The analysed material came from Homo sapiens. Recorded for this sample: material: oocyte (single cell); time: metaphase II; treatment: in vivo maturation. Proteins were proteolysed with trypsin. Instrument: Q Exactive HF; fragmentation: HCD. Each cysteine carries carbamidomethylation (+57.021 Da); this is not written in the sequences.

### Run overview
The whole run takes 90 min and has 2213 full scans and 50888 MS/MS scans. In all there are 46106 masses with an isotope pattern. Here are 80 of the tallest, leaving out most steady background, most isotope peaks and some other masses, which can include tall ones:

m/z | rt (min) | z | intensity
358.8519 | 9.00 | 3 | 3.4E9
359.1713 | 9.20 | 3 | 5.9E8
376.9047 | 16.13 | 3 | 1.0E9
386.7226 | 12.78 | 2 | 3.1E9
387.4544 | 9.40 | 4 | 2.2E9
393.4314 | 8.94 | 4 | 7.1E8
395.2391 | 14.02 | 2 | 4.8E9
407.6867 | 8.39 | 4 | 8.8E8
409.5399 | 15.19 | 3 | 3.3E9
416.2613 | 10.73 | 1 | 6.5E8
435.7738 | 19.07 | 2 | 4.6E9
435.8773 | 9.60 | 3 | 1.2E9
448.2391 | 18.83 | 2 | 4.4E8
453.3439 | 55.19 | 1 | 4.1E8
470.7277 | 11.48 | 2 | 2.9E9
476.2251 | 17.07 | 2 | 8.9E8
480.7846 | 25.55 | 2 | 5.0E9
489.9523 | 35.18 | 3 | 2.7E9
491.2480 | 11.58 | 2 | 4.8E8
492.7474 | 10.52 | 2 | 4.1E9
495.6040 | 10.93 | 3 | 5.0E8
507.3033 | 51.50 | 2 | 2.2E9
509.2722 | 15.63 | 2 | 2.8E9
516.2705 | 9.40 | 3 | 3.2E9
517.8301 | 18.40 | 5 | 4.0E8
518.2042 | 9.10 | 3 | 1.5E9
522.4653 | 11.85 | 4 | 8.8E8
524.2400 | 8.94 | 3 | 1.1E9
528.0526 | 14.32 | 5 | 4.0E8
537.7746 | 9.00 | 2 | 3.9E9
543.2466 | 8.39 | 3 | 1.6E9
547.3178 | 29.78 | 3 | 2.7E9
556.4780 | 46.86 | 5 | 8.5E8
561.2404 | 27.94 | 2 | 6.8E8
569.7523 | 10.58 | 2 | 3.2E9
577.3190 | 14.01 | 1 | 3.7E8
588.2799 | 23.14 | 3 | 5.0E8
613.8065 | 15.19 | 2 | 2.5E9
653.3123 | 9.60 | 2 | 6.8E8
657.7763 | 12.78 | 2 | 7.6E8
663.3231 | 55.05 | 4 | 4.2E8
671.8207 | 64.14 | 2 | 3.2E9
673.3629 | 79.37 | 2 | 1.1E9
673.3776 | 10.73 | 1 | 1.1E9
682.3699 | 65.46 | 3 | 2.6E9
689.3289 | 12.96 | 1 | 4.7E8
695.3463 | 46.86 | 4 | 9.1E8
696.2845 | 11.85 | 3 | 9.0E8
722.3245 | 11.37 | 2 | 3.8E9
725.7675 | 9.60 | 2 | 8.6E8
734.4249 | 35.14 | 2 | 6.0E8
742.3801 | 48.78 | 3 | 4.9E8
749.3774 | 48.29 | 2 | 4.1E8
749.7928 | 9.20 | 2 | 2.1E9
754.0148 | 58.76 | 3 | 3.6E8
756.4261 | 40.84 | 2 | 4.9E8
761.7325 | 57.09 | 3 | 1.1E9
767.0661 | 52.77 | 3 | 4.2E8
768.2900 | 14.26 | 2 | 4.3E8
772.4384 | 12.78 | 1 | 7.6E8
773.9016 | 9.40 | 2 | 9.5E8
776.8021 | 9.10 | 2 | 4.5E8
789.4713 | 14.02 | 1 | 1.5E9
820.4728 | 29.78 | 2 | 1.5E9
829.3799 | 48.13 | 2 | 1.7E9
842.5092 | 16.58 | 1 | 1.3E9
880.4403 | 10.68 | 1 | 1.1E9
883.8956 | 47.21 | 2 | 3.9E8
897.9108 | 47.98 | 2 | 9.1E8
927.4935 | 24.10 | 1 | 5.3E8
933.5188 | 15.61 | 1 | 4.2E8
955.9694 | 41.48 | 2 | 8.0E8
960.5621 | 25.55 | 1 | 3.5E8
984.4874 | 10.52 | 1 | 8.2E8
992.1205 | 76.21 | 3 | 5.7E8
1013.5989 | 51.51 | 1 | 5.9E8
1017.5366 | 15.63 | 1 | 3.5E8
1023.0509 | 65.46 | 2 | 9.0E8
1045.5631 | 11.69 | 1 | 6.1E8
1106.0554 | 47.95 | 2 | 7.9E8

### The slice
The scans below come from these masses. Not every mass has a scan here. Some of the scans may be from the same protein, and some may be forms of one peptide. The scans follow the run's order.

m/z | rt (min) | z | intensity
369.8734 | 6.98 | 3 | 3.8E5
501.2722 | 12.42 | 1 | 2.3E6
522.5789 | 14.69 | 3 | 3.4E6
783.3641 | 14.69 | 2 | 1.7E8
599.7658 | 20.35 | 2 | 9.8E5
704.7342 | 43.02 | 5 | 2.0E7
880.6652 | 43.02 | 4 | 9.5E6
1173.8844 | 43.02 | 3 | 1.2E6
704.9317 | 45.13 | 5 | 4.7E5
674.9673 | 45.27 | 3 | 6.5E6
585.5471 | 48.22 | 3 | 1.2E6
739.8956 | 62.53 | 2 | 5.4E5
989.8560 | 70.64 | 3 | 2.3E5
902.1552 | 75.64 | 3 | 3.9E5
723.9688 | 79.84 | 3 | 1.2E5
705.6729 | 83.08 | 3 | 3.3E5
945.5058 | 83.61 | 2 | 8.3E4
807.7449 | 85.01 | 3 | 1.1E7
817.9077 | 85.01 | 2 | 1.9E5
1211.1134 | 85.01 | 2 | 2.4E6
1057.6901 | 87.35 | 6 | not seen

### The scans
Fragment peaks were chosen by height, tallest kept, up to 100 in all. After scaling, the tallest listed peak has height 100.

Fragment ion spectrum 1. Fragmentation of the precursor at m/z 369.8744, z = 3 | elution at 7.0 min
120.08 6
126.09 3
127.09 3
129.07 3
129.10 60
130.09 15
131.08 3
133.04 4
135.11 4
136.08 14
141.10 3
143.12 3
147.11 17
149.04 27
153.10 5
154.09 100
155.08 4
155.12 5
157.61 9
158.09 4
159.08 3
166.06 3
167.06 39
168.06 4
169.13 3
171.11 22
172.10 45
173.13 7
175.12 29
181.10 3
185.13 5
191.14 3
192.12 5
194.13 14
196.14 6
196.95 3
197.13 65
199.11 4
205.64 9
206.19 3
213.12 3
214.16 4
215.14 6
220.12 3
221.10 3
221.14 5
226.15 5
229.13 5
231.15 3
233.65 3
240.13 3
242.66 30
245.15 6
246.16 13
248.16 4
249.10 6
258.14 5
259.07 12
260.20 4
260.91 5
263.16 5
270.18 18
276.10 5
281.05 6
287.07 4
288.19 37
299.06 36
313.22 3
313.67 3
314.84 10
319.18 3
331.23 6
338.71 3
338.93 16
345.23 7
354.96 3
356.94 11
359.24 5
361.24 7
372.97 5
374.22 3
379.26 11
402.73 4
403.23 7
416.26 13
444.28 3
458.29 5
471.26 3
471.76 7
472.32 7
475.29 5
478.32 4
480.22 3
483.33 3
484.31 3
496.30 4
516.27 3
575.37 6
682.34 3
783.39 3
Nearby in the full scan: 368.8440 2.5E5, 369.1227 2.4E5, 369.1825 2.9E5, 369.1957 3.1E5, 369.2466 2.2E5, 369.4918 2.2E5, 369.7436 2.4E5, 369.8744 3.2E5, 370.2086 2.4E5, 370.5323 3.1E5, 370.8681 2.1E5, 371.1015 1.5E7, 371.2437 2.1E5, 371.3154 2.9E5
Proposed peptide: VKPTSSM[+15.9949]TIK
Assignment confidence: 0.60
Competing matches: anything else (0.40)
Ion assignments: 129.10 y(1)-H2O; 147.11 y(1); 130.09 y(1)-NH3; 361.24 y(3); 260.20 y(2); 682.34 y(6); 444.28 y(4)-CH4SO; 783.39 y(7)

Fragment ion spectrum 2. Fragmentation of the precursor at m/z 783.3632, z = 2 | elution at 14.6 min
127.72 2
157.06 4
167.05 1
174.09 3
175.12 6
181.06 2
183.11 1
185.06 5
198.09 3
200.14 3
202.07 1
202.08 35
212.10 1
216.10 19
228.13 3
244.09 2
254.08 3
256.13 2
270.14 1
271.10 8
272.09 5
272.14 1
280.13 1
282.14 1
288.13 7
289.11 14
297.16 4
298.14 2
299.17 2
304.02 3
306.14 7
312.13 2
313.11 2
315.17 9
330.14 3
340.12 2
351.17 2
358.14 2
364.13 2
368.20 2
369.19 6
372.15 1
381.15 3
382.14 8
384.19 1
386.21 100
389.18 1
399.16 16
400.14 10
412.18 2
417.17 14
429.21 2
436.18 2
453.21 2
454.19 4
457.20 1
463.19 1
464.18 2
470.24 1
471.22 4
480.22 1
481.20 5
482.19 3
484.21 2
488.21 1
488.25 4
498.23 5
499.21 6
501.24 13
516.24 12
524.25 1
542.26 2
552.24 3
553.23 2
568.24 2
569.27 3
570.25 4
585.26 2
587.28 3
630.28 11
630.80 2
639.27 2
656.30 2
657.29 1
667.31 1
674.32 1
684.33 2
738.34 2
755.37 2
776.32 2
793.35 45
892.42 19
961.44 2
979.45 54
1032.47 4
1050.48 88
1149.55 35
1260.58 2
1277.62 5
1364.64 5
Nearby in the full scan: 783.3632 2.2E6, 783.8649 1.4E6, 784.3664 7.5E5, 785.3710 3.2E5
Proposed peptide: SNSQVASVYEDPNR
Assignment confidence: 0.99
Ion assignments: 386.21 y(3); 1050.48 y(9); 979.45 y(8); 793.35 y(6); 202.08 b(2); 1149.55 y(10); 892.42 y(7); 216.10 internal SQ; 399.16 b(4)-H2O; 417.17 b(4); 289.11 b(3); 501.24 y(4); 516.24 b(5); 630.28 y(5); 400.14 b(4)-NH3; 315.17 internal SQV; 271.10 b(3)-H2O; 369.19 y(3)-NH3; 175.12 y(1); 499.21 b(5)-NH3; 185.06 b(2)-NH3; 1277.62 y(11); 498.23 b(5)-H2O; 272.09 b(3)-NH3; 1364.64 y(12); 1032.47 y(9)-H2O; 488.25 a(5); 570.25 b(6)-NH3; 297.16 internal SQV-H2O; 198.09 internal SQ-H2O; 330.14 internal NSQ; 228.13 internal QV; 200.14 internal QV-CO; 174.09 a(2); 569.27 b(6)-H2O; 587.28 b(6); 656.30 b(7)-H2O; 961.44 y(8)-H2O; 484.21 y(4)-NH3; 312.13 internal NSQ-H2O; 1260.58 y(11)-NH3; 776.32 y(6)-NH3; 755.37 b(8)-H2O; 429.21 internal NSQV; 299.17 internal QVA; 657.29 b(7)-NH3; 674.32 b(7); 272.14 y(2)-NH3; 389.18 a(4); 212.10 internal PN

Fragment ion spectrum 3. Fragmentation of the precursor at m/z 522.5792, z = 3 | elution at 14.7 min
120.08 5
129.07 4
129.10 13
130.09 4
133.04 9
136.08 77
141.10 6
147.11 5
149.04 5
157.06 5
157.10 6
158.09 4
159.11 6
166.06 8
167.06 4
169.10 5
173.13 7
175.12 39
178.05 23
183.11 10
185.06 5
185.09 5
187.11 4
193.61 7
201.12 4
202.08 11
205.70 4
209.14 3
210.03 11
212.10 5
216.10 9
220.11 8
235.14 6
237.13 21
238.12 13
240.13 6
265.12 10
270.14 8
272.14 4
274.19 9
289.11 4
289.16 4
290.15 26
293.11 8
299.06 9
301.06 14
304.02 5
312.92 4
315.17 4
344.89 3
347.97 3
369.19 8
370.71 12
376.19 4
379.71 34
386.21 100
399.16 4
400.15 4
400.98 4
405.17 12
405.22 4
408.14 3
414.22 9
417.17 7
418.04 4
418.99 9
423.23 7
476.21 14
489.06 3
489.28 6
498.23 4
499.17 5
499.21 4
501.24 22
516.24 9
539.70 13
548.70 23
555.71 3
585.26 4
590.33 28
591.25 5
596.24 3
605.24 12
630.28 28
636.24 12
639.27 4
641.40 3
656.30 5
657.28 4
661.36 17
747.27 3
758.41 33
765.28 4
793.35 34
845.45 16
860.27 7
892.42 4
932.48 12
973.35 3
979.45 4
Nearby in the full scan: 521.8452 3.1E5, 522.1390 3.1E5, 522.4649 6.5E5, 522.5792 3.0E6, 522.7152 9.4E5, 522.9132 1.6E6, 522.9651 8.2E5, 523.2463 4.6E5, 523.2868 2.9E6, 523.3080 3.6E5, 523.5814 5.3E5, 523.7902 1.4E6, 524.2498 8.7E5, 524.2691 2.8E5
Same neutral mass as scan 2, in a different charge state and at about the same time. Shared peaks include that scan's b(5), y(1), y(3), y(4), y(5), y(6), y(7) and y(8).
Proposed peptide: SNSQVASVYEDPNR
Assignment confidence: 0.99
Ion assignments: 386.21 y(3); 136.08 Imm-Y; 175.12 y(1); 793.35 y(6); 630.28 y(5); 501.24 y(4); 202.08 b(2); 516.24 b(5); 369.19 y(3)-NH3; 417.17 b(4); 193.61 y(3)^2; 656.30 b(7)-H2O; 185.06 b(2)-NH3; 979.45 y(8); 499.21 b(5)-NH3; 158.09 y(1)-NH3; 399.16 b(4)-H2O; 272.14 y(2)-NH3; 498.23 b(5)-H2O; 892.42 y(7); 289.16 y(2); 657.28 b(7)-NH3; 315.17 internal SQV; 400.15 b(4)-NH3; 289.11 b(3); 408.14 internal YED
Probably co-isolated: LSSPATLNSR, 2+, precursor 523.29. Ions: 201.12 b(2); 376.19 y(3); 489.28 y(4); 590.33 y(5); 661.36 y(6); 758.41 y(7); 845.45 y(8); 932.48 y(9)

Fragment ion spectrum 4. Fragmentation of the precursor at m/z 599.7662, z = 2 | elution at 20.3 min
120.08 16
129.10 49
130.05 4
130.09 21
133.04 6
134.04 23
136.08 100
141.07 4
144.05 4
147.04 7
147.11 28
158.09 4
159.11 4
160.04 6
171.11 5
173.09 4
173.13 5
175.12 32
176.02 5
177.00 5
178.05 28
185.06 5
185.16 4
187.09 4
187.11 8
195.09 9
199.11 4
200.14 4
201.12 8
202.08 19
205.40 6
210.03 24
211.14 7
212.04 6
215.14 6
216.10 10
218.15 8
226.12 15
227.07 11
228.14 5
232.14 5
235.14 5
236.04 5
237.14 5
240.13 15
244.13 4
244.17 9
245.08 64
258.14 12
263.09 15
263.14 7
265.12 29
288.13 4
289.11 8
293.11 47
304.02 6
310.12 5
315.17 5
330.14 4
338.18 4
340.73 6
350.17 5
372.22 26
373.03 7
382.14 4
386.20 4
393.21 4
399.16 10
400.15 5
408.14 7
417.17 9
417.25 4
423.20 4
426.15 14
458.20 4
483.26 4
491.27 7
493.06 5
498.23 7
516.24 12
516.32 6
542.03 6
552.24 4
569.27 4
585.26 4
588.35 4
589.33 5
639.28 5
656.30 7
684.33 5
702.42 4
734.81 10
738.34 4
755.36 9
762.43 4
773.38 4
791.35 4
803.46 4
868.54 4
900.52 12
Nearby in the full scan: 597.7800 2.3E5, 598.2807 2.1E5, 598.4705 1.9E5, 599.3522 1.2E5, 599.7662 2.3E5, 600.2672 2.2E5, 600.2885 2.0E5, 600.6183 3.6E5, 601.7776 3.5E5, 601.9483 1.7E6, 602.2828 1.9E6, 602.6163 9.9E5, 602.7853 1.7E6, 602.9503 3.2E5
Relative to scan 2, this peptide measures about 367.19 Da lighter. The peaks in common include that scan's b(2), b(3), b(4) and b(5). Moved by the same mass: scan 2's y(4) to 134.04 (y(1) here), y(5) to 263.09 (y(2) here), y(6) to 426.15 (y(3) here).
Proposed peptide: SNSQVASVYED
Assignment confidence: 0.99
Ion assignments: 136.08 Imm-Y; 245.08 y(2)-H2O; 134.04 y(1); 202.08 b(2); 263.09 y(2); 240.13 internal VAS-H2O; 426.15 y(3); 258.14 internal VAS; 516.24 b(5); 399.16 b(4)-H2O; 417.17 b(4); 755.36 b(8)-H2O; 289.11 b(3); 408.14 y(3)-H2O; 656.30 b(7)-H2O; 498.23 b(5)-H2O; 350.17 internal SVY; 315.17 internal SQV; 400.15 b(4)-NH3; 185.06 b(2)-NH3; 569.27 b(6)-H2O; 773.38 b(8); 330.14 internal NSQ; 386.20 internal SQVA

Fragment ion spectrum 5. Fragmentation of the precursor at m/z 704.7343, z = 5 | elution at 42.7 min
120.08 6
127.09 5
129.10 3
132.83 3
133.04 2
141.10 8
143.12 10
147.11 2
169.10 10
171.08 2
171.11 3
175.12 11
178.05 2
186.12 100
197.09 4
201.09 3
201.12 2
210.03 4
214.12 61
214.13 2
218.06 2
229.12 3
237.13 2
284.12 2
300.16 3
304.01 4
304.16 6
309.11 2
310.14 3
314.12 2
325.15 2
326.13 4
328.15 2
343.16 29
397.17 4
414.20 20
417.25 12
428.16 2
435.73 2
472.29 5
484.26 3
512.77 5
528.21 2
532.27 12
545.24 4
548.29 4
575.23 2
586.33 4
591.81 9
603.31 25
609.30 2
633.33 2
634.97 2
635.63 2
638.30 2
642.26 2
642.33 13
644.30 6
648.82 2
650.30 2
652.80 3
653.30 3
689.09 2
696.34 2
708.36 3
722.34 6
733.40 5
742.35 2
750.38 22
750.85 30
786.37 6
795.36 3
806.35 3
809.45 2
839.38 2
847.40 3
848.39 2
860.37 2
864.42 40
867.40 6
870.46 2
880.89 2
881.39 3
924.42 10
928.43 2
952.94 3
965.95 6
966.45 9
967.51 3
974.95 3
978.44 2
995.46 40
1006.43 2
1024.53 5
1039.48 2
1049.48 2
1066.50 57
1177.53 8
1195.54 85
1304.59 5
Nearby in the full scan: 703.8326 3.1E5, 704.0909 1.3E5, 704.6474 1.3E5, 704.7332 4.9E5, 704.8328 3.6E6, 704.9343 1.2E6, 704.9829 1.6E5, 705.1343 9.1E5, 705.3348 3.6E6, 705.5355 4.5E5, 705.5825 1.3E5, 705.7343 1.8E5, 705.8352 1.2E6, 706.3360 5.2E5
Proposed peptide: GLTEGLHGFHVHEFGDNTAGCTSAGPHFNPLSR
Assignment confidence: 0.98
Ion assignments: 750.85 y(14)^2; 642.33 y(12)^2; 175.12 y(1); 143.12 a(2); 924.42 b(17)^2; 591.81 y(11)^2; 966.45 b(18)-NH3^2; 1177.53 y(22)-H2O^2; 965.95 b(18)-H2O^2; 786.37 y(15)^2; 867.40 b(16)^2; 722.34 y(13)^2; 120.08 Imm-F; 472.29 y(4); 512.77 y(9)^2; 1024.53 y(9); 1304.59 y(24)^2; 733.40 y(6); 548.29 y(10)^2; 586.33 y(5); 484.26 y(8)^2; 171.11 b(2); 974.95 b(18)^2; 967.51 y(8); 300.16 internal EGL; 650.30 b(18)^3; 133.04 Imm-C(cam); 870.46 y(7); 742.35 y(14)-NH3^2; 435.73 y(7)^2; 633.33 y(12)-H2O^2
Probably co-isolated: NVEAMNFADIER, 2+, precursor 704.83. Ions: 214.12 b(2); 304.16 y(2); 343.16 b(3); 414.20 b(4); 417.25 y(3); 532.27 y(4); 545.24 b(5); 603.31 y(5); 750.38 y(6); 806.35 b(7); 864.42 y(7); 995.46 y(8); 1066.50 y(9); 1195.54 y(10)

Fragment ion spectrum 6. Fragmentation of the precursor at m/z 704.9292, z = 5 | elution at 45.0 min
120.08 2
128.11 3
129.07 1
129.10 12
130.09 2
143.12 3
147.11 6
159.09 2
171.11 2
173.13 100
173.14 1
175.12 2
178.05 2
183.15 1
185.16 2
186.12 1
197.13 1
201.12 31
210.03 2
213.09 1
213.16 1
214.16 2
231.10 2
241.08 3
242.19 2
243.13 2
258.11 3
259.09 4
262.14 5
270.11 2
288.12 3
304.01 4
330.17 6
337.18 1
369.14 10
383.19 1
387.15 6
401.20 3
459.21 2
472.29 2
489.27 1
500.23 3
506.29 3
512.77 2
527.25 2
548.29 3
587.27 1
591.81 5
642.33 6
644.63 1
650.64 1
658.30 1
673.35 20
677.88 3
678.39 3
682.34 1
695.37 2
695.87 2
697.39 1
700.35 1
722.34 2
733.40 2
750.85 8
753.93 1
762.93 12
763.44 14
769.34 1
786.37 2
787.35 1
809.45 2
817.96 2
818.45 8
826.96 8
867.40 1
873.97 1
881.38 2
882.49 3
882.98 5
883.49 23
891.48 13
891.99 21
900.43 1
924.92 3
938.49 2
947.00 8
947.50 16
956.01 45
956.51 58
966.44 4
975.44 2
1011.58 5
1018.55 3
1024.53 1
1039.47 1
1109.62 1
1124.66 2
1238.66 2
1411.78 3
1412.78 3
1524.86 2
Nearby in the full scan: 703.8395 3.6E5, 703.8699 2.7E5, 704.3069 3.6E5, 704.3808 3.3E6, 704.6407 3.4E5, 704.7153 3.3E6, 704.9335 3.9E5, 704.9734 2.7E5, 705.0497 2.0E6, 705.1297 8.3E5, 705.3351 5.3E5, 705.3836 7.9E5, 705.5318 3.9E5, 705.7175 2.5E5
Compared with scan 5, this peptide measures about 0.97 Da heavier. Recurring here: scan 5's y(9), y(9)^2, y(10)^2, y(11)^2, y(12)^2, y(13)^2, y(14)^2 and y(15)^2. Moved by the same mass, divided by the ion's charge: scan 5's b(17)^2 to 924.92, b(18)^2 to 975.44, b(18)^3 to 650.64.
Proposed peptide: GLTEGLHGFHVHEFGDN[+0.9840]TAGCTSAGPHFNPLSR
Assignment confidence: 0.65
Competing matches: anything else (0.35)
Ion assignments: 750.85 y(14)^2; 642.33 y(12)^2; 591.81 y(11)^2; 966.44 b(18)-H2O^2; 401.20 b(4); 548.29 y(10)^2; 143.12 a(2); 924.92 b(17)^2; 722.34 y(13)^2; 472.29 y(4); 975.44 b(18)^2; 512.77 y(9)^2; 175.12 y(1); 171.11 b(2); 733.40 y(6); 786.37 y(15)^2; 120.08 Imm-F; 1039.47 b(20)^2; 650.64 b(18)^3; 383.19 b(8)^2; 1024.53 y(9); 867.40 b(16)^2

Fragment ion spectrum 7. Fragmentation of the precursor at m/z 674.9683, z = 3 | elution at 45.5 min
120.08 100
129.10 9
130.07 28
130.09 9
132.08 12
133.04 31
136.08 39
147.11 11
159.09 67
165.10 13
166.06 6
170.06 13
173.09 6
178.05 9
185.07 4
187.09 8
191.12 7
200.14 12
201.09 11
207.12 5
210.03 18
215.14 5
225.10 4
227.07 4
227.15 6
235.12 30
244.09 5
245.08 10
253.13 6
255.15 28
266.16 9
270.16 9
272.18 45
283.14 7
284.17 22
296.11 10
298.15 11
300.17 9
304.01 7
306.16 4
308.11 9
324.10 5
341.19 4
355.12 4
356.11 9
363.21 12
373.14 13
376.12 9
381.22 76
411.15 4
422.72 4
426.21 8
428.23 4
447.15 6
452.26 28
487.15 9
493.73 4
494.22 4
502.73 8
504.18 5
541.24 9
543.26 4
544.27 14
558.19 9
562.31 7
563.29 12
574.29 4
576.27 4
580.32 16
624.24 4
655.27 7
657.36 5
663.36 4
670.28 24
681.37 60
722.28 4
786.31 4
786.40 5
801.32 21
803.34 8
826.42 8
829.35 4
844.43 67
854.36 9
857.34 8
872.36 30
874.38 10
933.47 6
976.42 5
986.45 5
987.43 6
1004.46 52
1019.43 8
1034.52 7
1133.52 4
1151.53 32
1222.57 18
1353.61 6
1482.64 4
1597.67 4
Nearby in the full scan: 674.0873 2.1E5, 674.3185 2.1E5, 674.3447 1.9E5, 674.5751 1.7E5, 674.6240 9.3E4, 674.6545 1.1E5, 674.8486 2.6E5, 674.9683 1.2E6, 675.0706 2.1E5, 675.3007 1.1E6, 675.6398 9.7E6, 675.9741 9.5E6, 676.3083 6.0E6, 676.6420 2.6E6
Proposed peptide: WLQDE[-18.0106]M[+15.9949]AFCYTQAPHK
Assignment confidence: 0.75
Competing matches: WLQD[-18.0106]EM[+15.9949]AFCYTQAPHK (0.10)
The fragments leave the site open.
Ion assignments, taking the likeliest candidate: 120.08 Imm-F; 381.22 y(3); 159.09 Imm-W; 844.43 y(7); 681.37 y(6); 1004.46 y(8); 272.18 a(2); 136.08 Imm-Y; 1151.53 y(9); 133.04 Imm-C(cam); 872.36 b(7); 235.12 internal PH; 452.26 y(4); 284.17 y(2); 801.32 b(6); 1222.57 y(10); 580.32 y(5); 363.21 y(3)-H2O; 563.29 y(5)-NH3; 147.11 y(1); 296.11 internal CY-CO; 308.11 internal FC; 300.17 b(2); 266.16 y(2)-H2O; 130.09 y(1)-NH3; 129.10 y(1)-H2O; 502.73 y(8)^2; 826.42 y(7)-H2O; 1019.43 b(8); 191.12 y(3)^2; 987.43 y(8)-NH3; 207.12 internal PH-CO; 244.09 internal QD; 324.10 internal CY; 986.45 y(8)-H2O; 576.27 y(9)^2; 341.19 y(6)^2; 355.12 internal QDE[-18.0106]; 306.16 internal APH; 663.36 y(6)-H2O; 1133.52 y(9)-H2O; 227.07 internal DE[-18.0106]; 543.26 b(4); 494.22 y(8)-NH3^2; 428.23 b(3); 493.73 y(8)-H2O^2; 422.72 y(7)^2

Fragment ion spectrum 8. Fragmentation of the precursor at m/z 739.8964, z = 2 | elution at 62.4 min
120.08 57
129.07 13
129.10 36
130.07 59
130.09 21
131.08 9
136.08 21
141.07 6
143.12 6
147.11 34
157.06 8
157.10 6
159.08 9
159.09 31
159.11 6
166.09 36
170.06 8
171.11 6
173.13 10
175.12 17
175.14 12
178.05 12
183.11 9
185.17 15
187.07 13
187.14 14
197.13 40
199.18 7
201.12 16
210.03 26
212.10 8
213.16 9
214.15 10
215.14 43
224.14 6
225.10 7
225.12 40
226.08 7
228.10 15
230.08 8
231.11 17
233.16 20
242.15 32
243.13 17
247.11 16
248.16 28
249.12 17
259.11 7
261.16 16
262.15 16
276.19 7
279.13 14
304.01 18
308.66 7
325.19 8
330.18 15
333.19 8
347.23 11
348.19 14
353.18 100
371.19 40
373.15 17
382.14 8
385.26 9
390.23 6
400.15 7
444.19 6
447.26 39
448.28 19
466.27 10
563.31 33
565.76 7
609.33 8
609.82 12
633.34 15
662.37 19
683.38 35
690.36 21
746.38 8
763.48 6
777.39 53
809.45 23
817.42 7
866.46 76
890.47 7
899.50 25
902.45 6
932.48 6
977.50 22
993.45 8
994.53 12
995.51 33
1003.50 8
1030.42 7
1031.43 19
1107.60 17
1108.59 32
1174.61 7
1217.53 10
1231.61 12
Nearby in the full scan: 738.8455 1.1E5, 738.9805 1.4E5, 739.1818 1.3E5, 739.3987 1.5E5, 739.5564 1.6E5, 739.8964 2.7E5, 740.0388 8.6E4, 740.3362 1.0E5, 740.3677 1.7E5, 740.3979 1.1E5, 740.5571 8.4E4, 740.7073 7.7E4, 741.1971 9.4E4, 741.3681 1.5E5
Proposed peptide: ELQLQGFVDTVTK at M+1
Assignment confidence: 0.75
Competing matches: ELQLQ[+0.9840]GFVDTVTK (0.15)
Deamidation and a 13C precursor both add about 1 Da.
Ion assignments, taking the likeliest candidate: 353.18 b(3)-H2O; 866.46 y(8); 120.08 Imm-F; 215.14 a(2); 225.12 b(2)-H2O; 371.19 b(3); 129.10 y(1)-H2O; 147.11 y(1); 563.31 y(5); 248.16 y(2); 809.45 y(7); 977.50 y(9)-NH3; 130.09 y(1)-NH3; 662.37 y(6); 448.28 y(4); 243.13 b(2); 1107.60 y(10); 994.53 y(9); 609.82 y(11)-NH3^2; 347.23 y(3); 466.27 b(4)-H2O; 609.33 y(11)-H2O^2

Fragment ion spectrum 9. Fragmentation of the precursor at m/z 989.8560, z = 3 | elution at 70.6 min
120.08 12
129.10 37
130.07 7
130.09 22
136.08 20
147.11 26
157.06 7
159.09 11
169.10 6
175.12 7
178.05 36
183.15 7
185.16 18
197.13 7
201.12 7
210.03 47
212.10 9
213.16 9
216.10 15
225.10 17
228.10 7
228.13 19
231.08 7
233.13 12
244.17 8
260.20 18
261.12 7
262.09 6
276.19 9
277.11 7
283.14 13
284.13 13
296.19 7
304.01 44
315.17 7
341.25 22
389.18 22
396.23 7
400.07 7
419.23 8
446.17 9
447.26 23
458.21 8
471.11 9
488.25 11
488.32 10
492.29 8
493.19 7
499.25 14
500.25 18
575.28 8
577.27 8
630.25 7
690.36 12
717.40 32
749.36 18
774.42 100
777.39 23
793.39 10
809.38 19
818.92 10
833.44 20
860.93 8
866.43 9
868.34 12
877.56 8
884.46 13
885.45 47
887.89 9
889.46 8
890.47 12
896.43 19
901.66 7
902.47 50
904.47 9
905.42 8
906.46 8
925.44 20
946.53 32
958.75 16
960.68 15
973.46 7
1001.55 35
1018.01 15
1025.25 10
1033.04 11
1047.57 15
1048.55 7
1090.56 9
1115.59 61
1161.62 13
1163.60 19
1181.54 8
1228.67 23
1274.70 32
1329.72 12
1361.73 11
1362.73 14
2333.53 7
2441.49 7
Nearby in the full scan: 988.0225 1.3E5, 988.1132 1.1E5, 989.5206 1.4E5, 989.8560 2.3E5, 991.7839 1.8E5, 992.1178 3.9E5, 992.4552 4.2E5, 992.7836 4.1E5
Proposed peptide: KVIFSEEITNLSQM[+15.9949]TLNVQGPSCILK at M+2
Assignment confidence: 0.99
Ion assignments: 774.42 y(7); 1115.59 y(10); 902.47 y(8); 885.45 y(8)-NH3; 129.10 y(1)-H2O; 1001.55 y(9); 717.40 y(6); 946.53 b(8); 1274.70 b(11); 147.11 y(1); 1228.67 y(11); 130.09 y(1)-NH3; 341.25 b(3); 833.44 b(7); 260.20 y(2); 1047.57 b(9); 1362.73 b(12) iso1; 884.46 y(8)-H2O; 1161.62 b(10); 283.14 internal QGP; 1329.72 y(12); 120.08 Imm-F; 1361.73 b(12); 818.92 b(14)^2; 488.32 b(4); 860.93 b(15)-NH3^2; 458.21 internal PSCI; 493.19 internal FSEE; 315.17 internal NLS

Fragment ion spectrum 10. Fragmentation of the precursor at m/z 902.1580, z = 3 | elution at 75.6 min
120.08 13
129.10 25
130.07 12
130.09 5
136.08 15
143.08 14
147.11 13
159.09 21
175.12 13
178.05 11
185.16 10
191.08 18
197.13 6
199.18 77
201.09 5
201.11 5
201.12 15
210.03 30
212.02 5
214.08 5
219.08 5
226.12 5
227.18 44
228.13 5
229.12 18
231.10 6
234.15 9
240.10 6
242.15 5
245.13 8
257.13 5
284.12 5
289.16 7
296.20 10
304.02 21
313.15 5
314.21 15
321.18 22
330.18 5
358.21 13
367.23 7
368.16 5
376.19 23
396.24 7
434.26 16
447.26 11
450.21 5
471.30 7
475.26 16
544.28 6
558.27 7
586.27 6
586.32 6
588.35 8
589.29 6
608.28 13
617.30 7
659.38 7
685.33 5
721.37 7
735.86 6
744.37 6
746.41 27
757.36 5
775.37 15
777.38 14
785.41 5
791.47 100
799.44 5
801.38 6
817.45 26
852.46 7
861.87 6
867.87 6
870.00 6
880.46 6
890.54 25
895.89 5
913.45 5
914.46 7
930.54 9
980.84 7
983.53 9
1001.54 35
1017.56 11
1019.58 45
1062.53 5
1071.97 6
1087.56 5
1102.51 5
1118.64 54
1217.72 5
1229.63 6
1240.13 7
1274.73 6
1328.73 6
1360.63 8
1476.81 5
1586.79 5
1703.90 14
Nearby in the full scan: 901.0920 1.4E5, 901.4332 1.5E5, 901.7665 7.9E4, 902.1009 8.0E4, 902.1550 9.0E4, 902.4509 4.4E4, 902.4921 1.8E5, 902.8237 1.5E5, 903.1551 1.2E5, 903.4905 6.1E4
Proposed peptide: LLSATSNKWPMGGSGVVEVPFLLSSK
Assignment confidence: 0.90
Ion assignments: 791.47 y(7); 199.18 a(2); 1118.64 y(10); 1019.58 y(9); 227.18 b(2); 1001.54 b(9); 129.10 y(1)-H2O; 890.54 y(8); 321.18 y(3); 159.09 Imm-W; 229.12 internal VE; 434.26 y(4); 314.21 b(3); 201.12 internal LS; 1703.90 y(17); 147.11 y(1); 358.21 internal PFL; 120.08 Imm-F; 296.20 b(3)-H2O; 234.15 y(2); 983.53 b(9)-H2O; 245.13 internal PF; 396.24 y(7)^2; 471.30 internal PFLL; 367.23 b(4)-H2O; 852.46 y(17)^2; 1229.63 b(11); 744.37 b(15)^2; 1274.73 y(12); 735.86 b(15)-NH3^2; 197.13 internal VP; 330.18 internal SNK; 1217.72 y(11); 130.09 y(1)-NH3; 1586.79 b(16)

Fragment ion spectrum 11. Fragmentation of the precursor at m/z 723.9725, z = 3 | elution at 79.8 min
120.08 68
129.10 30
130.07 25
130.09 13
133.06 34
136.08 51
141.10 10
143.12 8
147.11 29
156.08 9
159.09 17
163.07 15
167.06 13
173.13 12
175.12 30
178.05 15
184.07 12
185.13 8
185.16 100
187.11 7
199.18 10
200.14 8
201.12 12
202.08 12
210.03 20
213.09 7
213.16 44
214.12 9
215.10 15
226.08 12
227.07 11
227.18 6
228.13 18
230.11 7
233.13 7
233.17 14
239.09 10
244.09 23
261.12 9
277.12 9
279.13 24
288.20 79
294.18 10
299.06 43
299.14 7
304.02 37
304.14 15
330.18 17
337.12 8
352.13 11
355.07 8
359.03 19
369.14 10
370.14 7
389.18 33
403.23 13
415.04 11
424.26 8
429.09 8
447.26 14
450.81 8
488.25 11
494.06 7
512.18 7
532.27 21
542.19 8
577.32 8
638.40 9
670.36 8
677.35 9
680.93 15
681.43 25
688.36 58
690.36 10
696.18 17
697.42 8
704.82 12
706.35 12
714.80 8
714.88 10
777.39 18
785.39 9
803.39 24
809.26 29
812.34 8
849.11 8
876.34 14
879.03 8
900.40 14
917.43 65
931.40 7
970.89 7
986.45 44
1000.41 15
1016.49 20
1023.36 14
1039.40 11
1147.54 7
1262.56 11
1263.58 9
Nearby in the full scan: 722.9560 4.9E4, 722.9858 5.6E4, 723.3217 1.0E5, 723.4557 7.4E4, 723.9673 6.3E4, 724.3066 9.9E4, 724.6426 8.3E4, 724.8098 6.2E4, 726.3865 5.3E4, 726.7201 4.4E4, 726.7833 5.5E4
Proposed peptide: DQQEAALVDMVNDGVEDLR plus an iron(III) ion in place of three protons (+52.911 Da), site not determined
Assignment confidence: 0.90
Ion assignments: 288.20 y(2); 917.43 y(8); 688.36 y(6); 175.12 y(1); 809.26 b(7); 803.39 y(7); 244.09 b(2); 532.27 y(4); 1016.49 y(9); 696.18 b(6); 1023.36 b(9); 900.40 y(8)-NH3; 403.23 y(3); 226.08 b(2)-H2O; 1262.56 y(11); 227.07 b(2)-NH3; 785.39 y(7)-H2O; 670.36 y(6)-H2O; 1147.54 y(10)

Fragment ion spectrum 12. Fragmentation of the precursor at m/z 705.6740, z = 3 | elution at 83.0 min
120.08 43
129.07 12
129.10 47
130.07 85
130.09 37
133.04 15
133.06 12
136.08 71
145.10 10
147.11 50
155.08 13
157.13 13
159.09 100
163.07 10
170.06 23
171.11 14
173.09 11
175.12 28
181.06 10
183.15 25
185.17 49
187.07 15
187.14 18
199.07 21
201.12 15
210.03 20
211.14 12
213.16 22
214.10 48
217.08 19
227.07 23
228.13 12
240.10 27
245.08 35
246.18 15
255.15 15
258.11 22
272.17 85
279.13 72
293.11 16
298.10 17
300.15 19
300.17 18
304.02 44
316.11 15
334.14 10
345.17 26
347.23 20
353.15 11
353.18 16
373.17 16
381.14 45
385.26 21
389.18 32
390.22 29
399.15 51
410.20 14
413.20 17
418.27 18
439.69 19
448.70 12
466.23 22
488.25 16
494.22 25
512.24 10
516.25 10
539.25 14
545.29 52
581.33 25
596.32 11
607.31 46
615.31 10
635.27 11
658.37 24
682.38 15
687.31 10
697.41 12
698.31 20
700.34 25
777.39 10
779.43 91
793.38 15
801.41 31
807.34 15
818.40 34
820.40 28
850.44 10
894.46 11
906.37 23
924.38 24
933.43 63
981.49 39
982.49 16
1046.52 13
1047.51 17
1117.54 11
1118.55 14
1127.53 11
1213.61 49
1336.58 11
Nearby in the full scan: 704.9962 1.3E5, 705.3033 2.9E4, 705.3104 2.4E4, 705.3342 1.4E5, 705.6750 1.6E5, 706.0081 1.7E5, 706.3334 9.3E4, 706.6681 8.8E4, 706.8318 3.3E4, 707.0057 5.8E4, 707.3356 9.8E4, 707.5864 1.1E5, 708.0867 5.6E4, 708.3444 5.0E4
Proposed peptide: unidentified

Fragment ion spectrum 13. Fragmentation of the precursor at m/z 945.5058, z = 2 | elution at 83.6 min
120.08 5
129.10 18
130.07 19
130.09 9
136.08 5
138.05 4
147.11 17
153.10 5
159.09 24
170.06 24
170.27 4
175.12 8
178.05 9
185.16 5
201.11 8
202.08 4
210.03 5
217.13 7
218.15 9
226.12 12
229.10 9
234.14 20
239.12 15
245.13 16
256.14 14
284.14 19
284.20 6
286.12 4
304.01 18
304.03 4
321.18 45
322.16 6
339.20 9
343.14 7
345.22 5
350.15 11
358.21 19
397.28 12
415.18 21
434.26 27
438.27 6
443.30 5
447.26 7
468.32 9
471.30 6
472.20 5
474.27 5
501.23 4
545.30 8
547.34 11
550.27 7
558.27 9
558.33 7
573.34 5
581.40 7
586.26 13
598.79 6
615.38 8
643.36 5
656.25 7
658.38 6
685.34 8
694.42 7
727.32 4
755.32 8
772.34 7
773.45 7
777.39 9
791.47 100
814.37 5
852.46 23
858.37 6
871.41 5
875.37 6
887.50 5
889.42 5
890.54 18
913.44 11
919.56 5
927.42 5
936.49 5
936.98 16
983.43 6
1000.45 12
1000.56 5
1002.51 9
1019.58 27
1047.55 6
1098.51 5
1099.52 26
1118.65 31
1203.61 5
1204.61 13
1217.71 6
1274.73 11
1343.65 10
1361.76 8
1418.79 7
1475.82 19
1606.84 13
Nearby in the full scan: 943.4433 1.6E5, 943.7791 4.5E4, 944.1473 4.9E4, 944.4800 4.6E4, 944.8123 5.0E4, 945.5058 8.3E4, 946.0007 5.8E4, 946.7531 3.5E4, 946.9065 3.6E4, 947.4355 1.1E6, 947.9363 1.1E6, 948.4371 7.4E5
Compared with scan 10, this peptide measures about 814.46 Da lighter. The peaks in common include scan 10's y(4), y(7), y(8), y(9), y(10), y(11), y(12) and y(17)^2. Shifted by that mass: scan 10's b(11) to 415.18 (b(3) here), b(16) to 772.34 (b(8) here).
Proposed peptide: WPMGGSGVVEVPFLLSSK
Assignment confidence: 0.90
Ion assignments: 791.47 y(7); 321.18 y(3); 1118.65 y(10); 434.26 y(4); 1019.58 y(9); 1099.52 b(11); 159.09 Imm-W; 852.46 y(17)^2; 415.18 b(3); 234.14 y(2); 1475.82 y(15); 358.21 internal PFL; 284.14 b(2); 129.10 y(1)-H2O; 890.54 y(8); 147.11 y(1); 936.98 prec-NH3^2; 245.13 internal PF; 256.14 a(2); 1606.84 y(16); 1000.45 b(10); 547.34 y(5); 1274.73 y(12); 1343.65 b(13); 229.10 internal PM; 130.09 y(1)-NH3; 1361.76 y(13); 201.11 internal PM-CO; 772.34 b(8); 558.33 internal PFLLS; 694.42 y(6); 217.13 internal PF-CO; 343.14 internal PMGG; 1418.79 y(14); 773.45 y(7)-H2O; 1217.71 y(11); 471.30 internal PFLL; 472.20 b(4); 936.49 prec-H2O^2; 871.41 b(9); 120.08 Imm-F; 286.12 internal PMG; 202.08 internal GGS

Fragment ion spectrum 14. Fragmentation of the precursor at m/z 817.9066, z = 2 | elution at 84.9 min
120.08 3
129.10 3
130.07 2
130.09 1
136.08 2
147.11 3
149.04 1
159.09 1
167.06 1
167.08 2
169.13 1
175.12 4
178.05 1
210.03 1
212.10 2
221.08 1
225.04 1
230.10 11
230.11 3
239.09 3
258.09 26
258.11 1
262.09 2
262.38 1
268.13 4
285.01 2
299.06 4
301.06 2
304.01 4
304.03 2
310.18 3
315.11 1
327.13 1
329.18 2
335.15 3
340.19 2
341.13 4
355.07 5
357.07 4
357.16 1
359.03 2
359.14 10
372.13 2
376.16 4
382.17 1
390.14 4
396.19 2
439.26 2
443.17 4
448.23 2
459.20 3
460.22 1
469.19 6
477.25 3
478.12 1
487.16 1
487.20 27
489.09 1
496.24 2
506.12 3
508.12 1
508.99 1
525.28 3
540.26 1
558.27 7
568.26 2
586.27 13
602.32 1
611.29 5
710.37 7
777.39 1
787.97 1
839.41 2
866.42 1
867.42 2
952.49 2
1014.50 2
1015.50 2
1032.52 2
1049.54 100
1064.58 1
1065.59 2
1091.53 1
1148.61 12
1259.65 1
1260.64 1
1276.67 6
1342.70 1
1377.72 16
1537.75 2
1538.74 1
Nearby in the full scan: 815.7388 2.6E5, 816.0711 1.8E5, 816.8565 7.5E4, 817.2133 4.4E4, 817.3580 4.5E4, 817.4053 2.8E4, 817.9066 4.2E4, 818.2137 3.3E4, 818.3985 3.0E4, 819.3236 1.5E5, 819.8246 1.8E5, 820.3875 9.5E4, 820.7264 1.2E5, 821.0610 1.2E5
Proposed peptide: PCTQVPLEVYLCR
Assignment confidence: 0.99
Ion assignments: 1049.54 y(8); 487.20 b(4); 258.09 b(2); 1377.72 y(11); 586.27 b(5); 1148.61 y(9); 230.10 a(2); 359.14 b(3); 558.27 a(5); 710.37 y(5); 469.19 b(4)-H2O; 1276.67 y(10); 611.29 y(4); 390.14 internal CTQ; 175.12 y(1); 341.13 b(3)-H2O; 335.15 y(2); 459.20 a(4); 525.28 y(8)^2; 230.11 internal TQ; 136.08 Imm-Y; 568.26 b(5)-H2O; 839.41 y(6); 1032.52 y(8)-NH3; 1537.75 y(12); 448.23 y(3); 212.10 internal TQ-H2O; 372.13 internal CTQ-H2O; 329.18 internal TQV; 340.19 internal PLE; 262.09 internal CT; 439.26 internal VPLE; 952.49 y(7); 602.32 internal PLEVY; 1260.64 y(10)-NH3 iso1; 1259.65 y(10)-NH3

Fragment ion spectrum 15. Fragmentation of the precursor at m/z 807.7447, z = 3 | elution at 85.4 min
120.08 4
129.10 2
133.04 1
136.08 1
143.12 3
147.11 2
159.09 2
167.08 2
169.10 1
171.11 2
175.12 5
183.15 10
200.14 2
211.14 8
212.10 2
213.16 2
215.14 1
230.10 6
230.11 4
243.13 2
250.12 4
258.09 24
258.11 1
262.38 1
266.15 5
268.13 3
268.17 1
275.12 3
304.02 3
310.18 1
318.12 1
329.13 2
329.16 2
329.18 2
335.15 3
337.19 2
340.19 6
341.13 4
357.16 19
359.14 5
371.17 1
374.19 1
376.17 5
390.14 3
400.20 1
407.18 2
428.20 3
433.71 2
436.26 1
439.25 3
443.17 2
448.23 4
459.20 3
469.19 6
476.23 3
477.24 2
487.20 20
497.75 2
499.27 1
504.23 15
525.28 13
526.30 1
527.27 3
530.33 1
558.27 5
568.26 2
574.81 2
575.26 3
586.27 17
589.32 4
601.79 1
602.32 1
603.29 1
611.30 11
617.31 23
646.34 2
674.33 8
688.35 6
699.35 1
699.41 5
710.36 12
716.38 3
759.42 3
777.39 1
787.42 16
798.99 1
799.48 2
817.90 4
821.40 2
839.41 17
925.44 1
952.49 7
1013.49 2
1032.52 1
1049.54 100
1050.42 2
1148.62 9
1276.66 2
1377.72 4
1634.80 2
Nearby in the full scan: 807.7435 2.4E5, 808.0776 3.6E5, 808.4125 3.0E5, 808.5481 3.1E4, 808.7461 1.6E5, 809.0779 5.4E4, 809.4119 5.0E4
Compared with scan 14, this peptide measures about 786.41 Da heavier. The two peak together, so the shorter may have broken off the longer in the ion source. The peaks in common include scan 14's y(5), y(6), y(7), y(8), y(8)^2, y(9), y(10) and y(11).
Proposed peptide: VAPCVFIPCTQVPLEVYLCR
Assignment confidence: 0.99
Ion assignments: 1049.54 y(8); 258.09 internal PC; 617.31 internal PCVFI; 487.20 internal PCTQ; 357.16 internal PCV; 586.27 internal PCTQV; 839.41 y(6); 787.42 b(7); 504.23 internal PCVF; 525.28 y(8)^2; 710.36 y(5); 611.30 y(4); 183.15 internal IP-CO; 1148.62 y(9); 674.33 b(6); 211.14 internal IP; 952.49 y(7); 340.19 internal PLE; 230.10 internal PC-CO; 359.14 internal PCT; 175.12 y(1); 341.13 internal PCT-H2O; 120.08 Imm-F; 230.11 internal TQ; 448.23 y(3); 817.90 y(13)^2; 1377.72 y(11); 439.25 internal VPLE; 428.20 b(4); 527.27 b(5); 759.42 a(7); 390.14 internal CTQ; 143.12 a(2); 335.15 y(2); 329.13 internal APC; 1276.66 y(10); 171.11 b(2); 407.18 internal CVF; 212.10 internal TQ-H2O; 243.13 internal LE; 1634.80 y(13); 329.18 internal TQV; 574.81 y(9)^2; 646.34 a(6); 821.40 y(6)-H2O; 1032.52 y(8)-NH3; 499.27 a(5); 400.20 a(4); 136.08 Imm-Y; 318.12 y(2)-NH3; 602.32 internal PLEVY; 133.04 Imm-C(cam); 169.10 internal AP; 268.17 b(3); 215.14 internal LE-CO; 371.17 internal IPC

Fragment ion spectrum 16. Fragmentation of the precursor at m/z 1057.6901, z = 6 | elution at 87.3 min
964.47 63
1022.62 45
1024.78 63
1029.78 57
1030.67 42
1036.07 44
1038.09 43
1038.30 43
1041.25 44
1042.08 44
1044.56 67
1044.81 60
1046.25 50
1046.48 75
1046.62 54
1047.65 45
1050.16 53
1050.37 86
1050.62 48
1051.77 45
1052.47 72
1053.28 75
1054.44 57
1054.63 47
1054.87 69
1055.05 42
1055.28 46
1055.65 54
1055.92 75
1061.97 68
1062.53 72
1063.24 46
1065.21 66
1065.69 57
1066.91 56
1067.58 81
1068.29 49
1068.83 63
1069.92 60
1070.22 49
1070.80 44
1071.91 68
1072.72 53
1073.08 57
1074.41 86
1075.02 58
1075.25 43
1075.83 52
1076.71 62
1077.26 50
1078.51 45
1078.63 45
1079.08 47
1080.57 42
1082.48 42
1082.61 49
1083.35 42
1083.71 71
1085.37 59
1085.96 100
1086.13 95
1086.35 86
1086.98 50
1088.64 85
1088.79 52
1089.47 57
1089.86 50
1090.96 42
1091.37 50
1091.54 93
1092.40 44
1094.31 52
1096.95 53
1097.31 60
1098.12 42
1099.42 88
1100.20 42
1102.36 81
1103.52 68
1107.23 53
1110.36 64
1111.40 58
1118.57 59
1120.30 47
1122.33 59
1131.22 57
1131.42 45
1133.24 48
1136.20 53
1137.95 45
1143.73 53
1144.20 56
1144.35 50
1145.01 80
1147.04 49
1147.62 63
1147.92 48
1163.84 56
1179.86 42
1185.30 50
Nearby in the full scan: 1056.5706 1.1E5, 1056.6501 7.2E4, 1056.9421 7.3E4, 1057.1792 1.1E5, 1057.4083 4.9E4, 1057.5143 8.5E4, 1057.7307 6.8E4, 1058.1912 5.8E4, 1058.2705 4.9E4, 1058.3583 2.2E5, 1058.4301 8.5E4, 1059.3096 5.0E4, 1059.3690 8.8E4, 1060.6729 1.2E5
Proposed peptide: no peptide assigned

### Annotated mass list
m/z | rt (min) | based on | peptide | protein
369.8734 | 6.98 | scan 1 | VKPTSSM[+15.9949]TIK (uncertain) | TSG101, if the peptide is right
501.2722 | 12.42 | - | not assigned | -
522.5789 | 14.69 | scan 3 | SNSQVASVYEDPNR | PADI6
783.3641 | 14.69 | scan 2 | SNSQVASVYEDPNR | PADI6
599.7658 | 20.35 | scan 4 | SNSQVASVYED | PADI6
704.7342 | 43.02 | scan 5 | GLTEGLHGFHVHEFGDNTAGCTSAGPHFNPLSR | SOD1
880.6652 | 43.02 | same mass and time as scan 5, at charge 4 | GLTEGLHGFHVHEFGDNTAGCTSAGPHFNPLSR | SOD1
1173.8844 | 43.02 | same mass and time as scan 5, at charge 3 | GLTEGLHGFHVHEFGDNTAGCTSAGPHFNPLSR | SOD1
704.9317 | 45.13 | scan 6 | GLTEGLHGFHVHEFGDN[+0.9840]TAGCTSAGPHFNPLSR (uncertain) | SOD1, if the peptide is right
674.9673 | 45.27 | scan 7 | WLQDE[-18.0106]M[+15.9949]AFCYTQAPHK (site uncertain) | PADI6
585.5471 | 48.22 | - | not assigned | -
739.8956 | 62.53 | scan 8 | ELQLQGFVDTVTK at M+1 (uncertain) | PADI6
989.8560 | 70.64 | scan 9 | KVIFSEEITNLSQM[+15.9949]TLNVQGPSCILK at M+2 | PADI6
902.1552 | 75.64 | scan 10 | LLSATSNKWPMGGSGVVEVPFLLSSK | ASTL
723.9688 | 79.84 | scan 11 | DQQEAALVDMVNDGVEDLR, carrying an iron(III) ion in place of three protons (+52.911 Da) at an undetermined site | GSTP1
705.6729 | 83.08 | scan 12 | not assigned | -
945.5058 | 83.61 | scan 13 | WPMGGSGVVEVPFLLSSK | ASTL
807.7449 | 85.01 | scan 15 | VAPCVFIPCTQVPLEVYLCR | PADI6
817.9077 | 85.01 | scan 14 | PCTQVPLEVYLCR | PADI6
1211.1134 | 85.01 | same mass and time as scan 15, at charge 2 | VAPCVFIPCTQVPLEVYLCR | PADI6
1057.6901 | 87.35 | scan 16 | not assigned | -

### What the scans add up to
- Scans 2, 3, 4, 7, 8, 9, 14 and 15: 7 peptides of Inactive protein-arginine deiminase type-6 (PADI6, Q6TGC4). These scans cover residues 179-204, 302-334, 339-352 and 356-371 of its 694 residues.
- Scans 10 and 13: 2 peptides of Astacin-like metalloendopeptidase (ASTL, Q6HA08). These scans cover residues 86-111 of its 431 residues.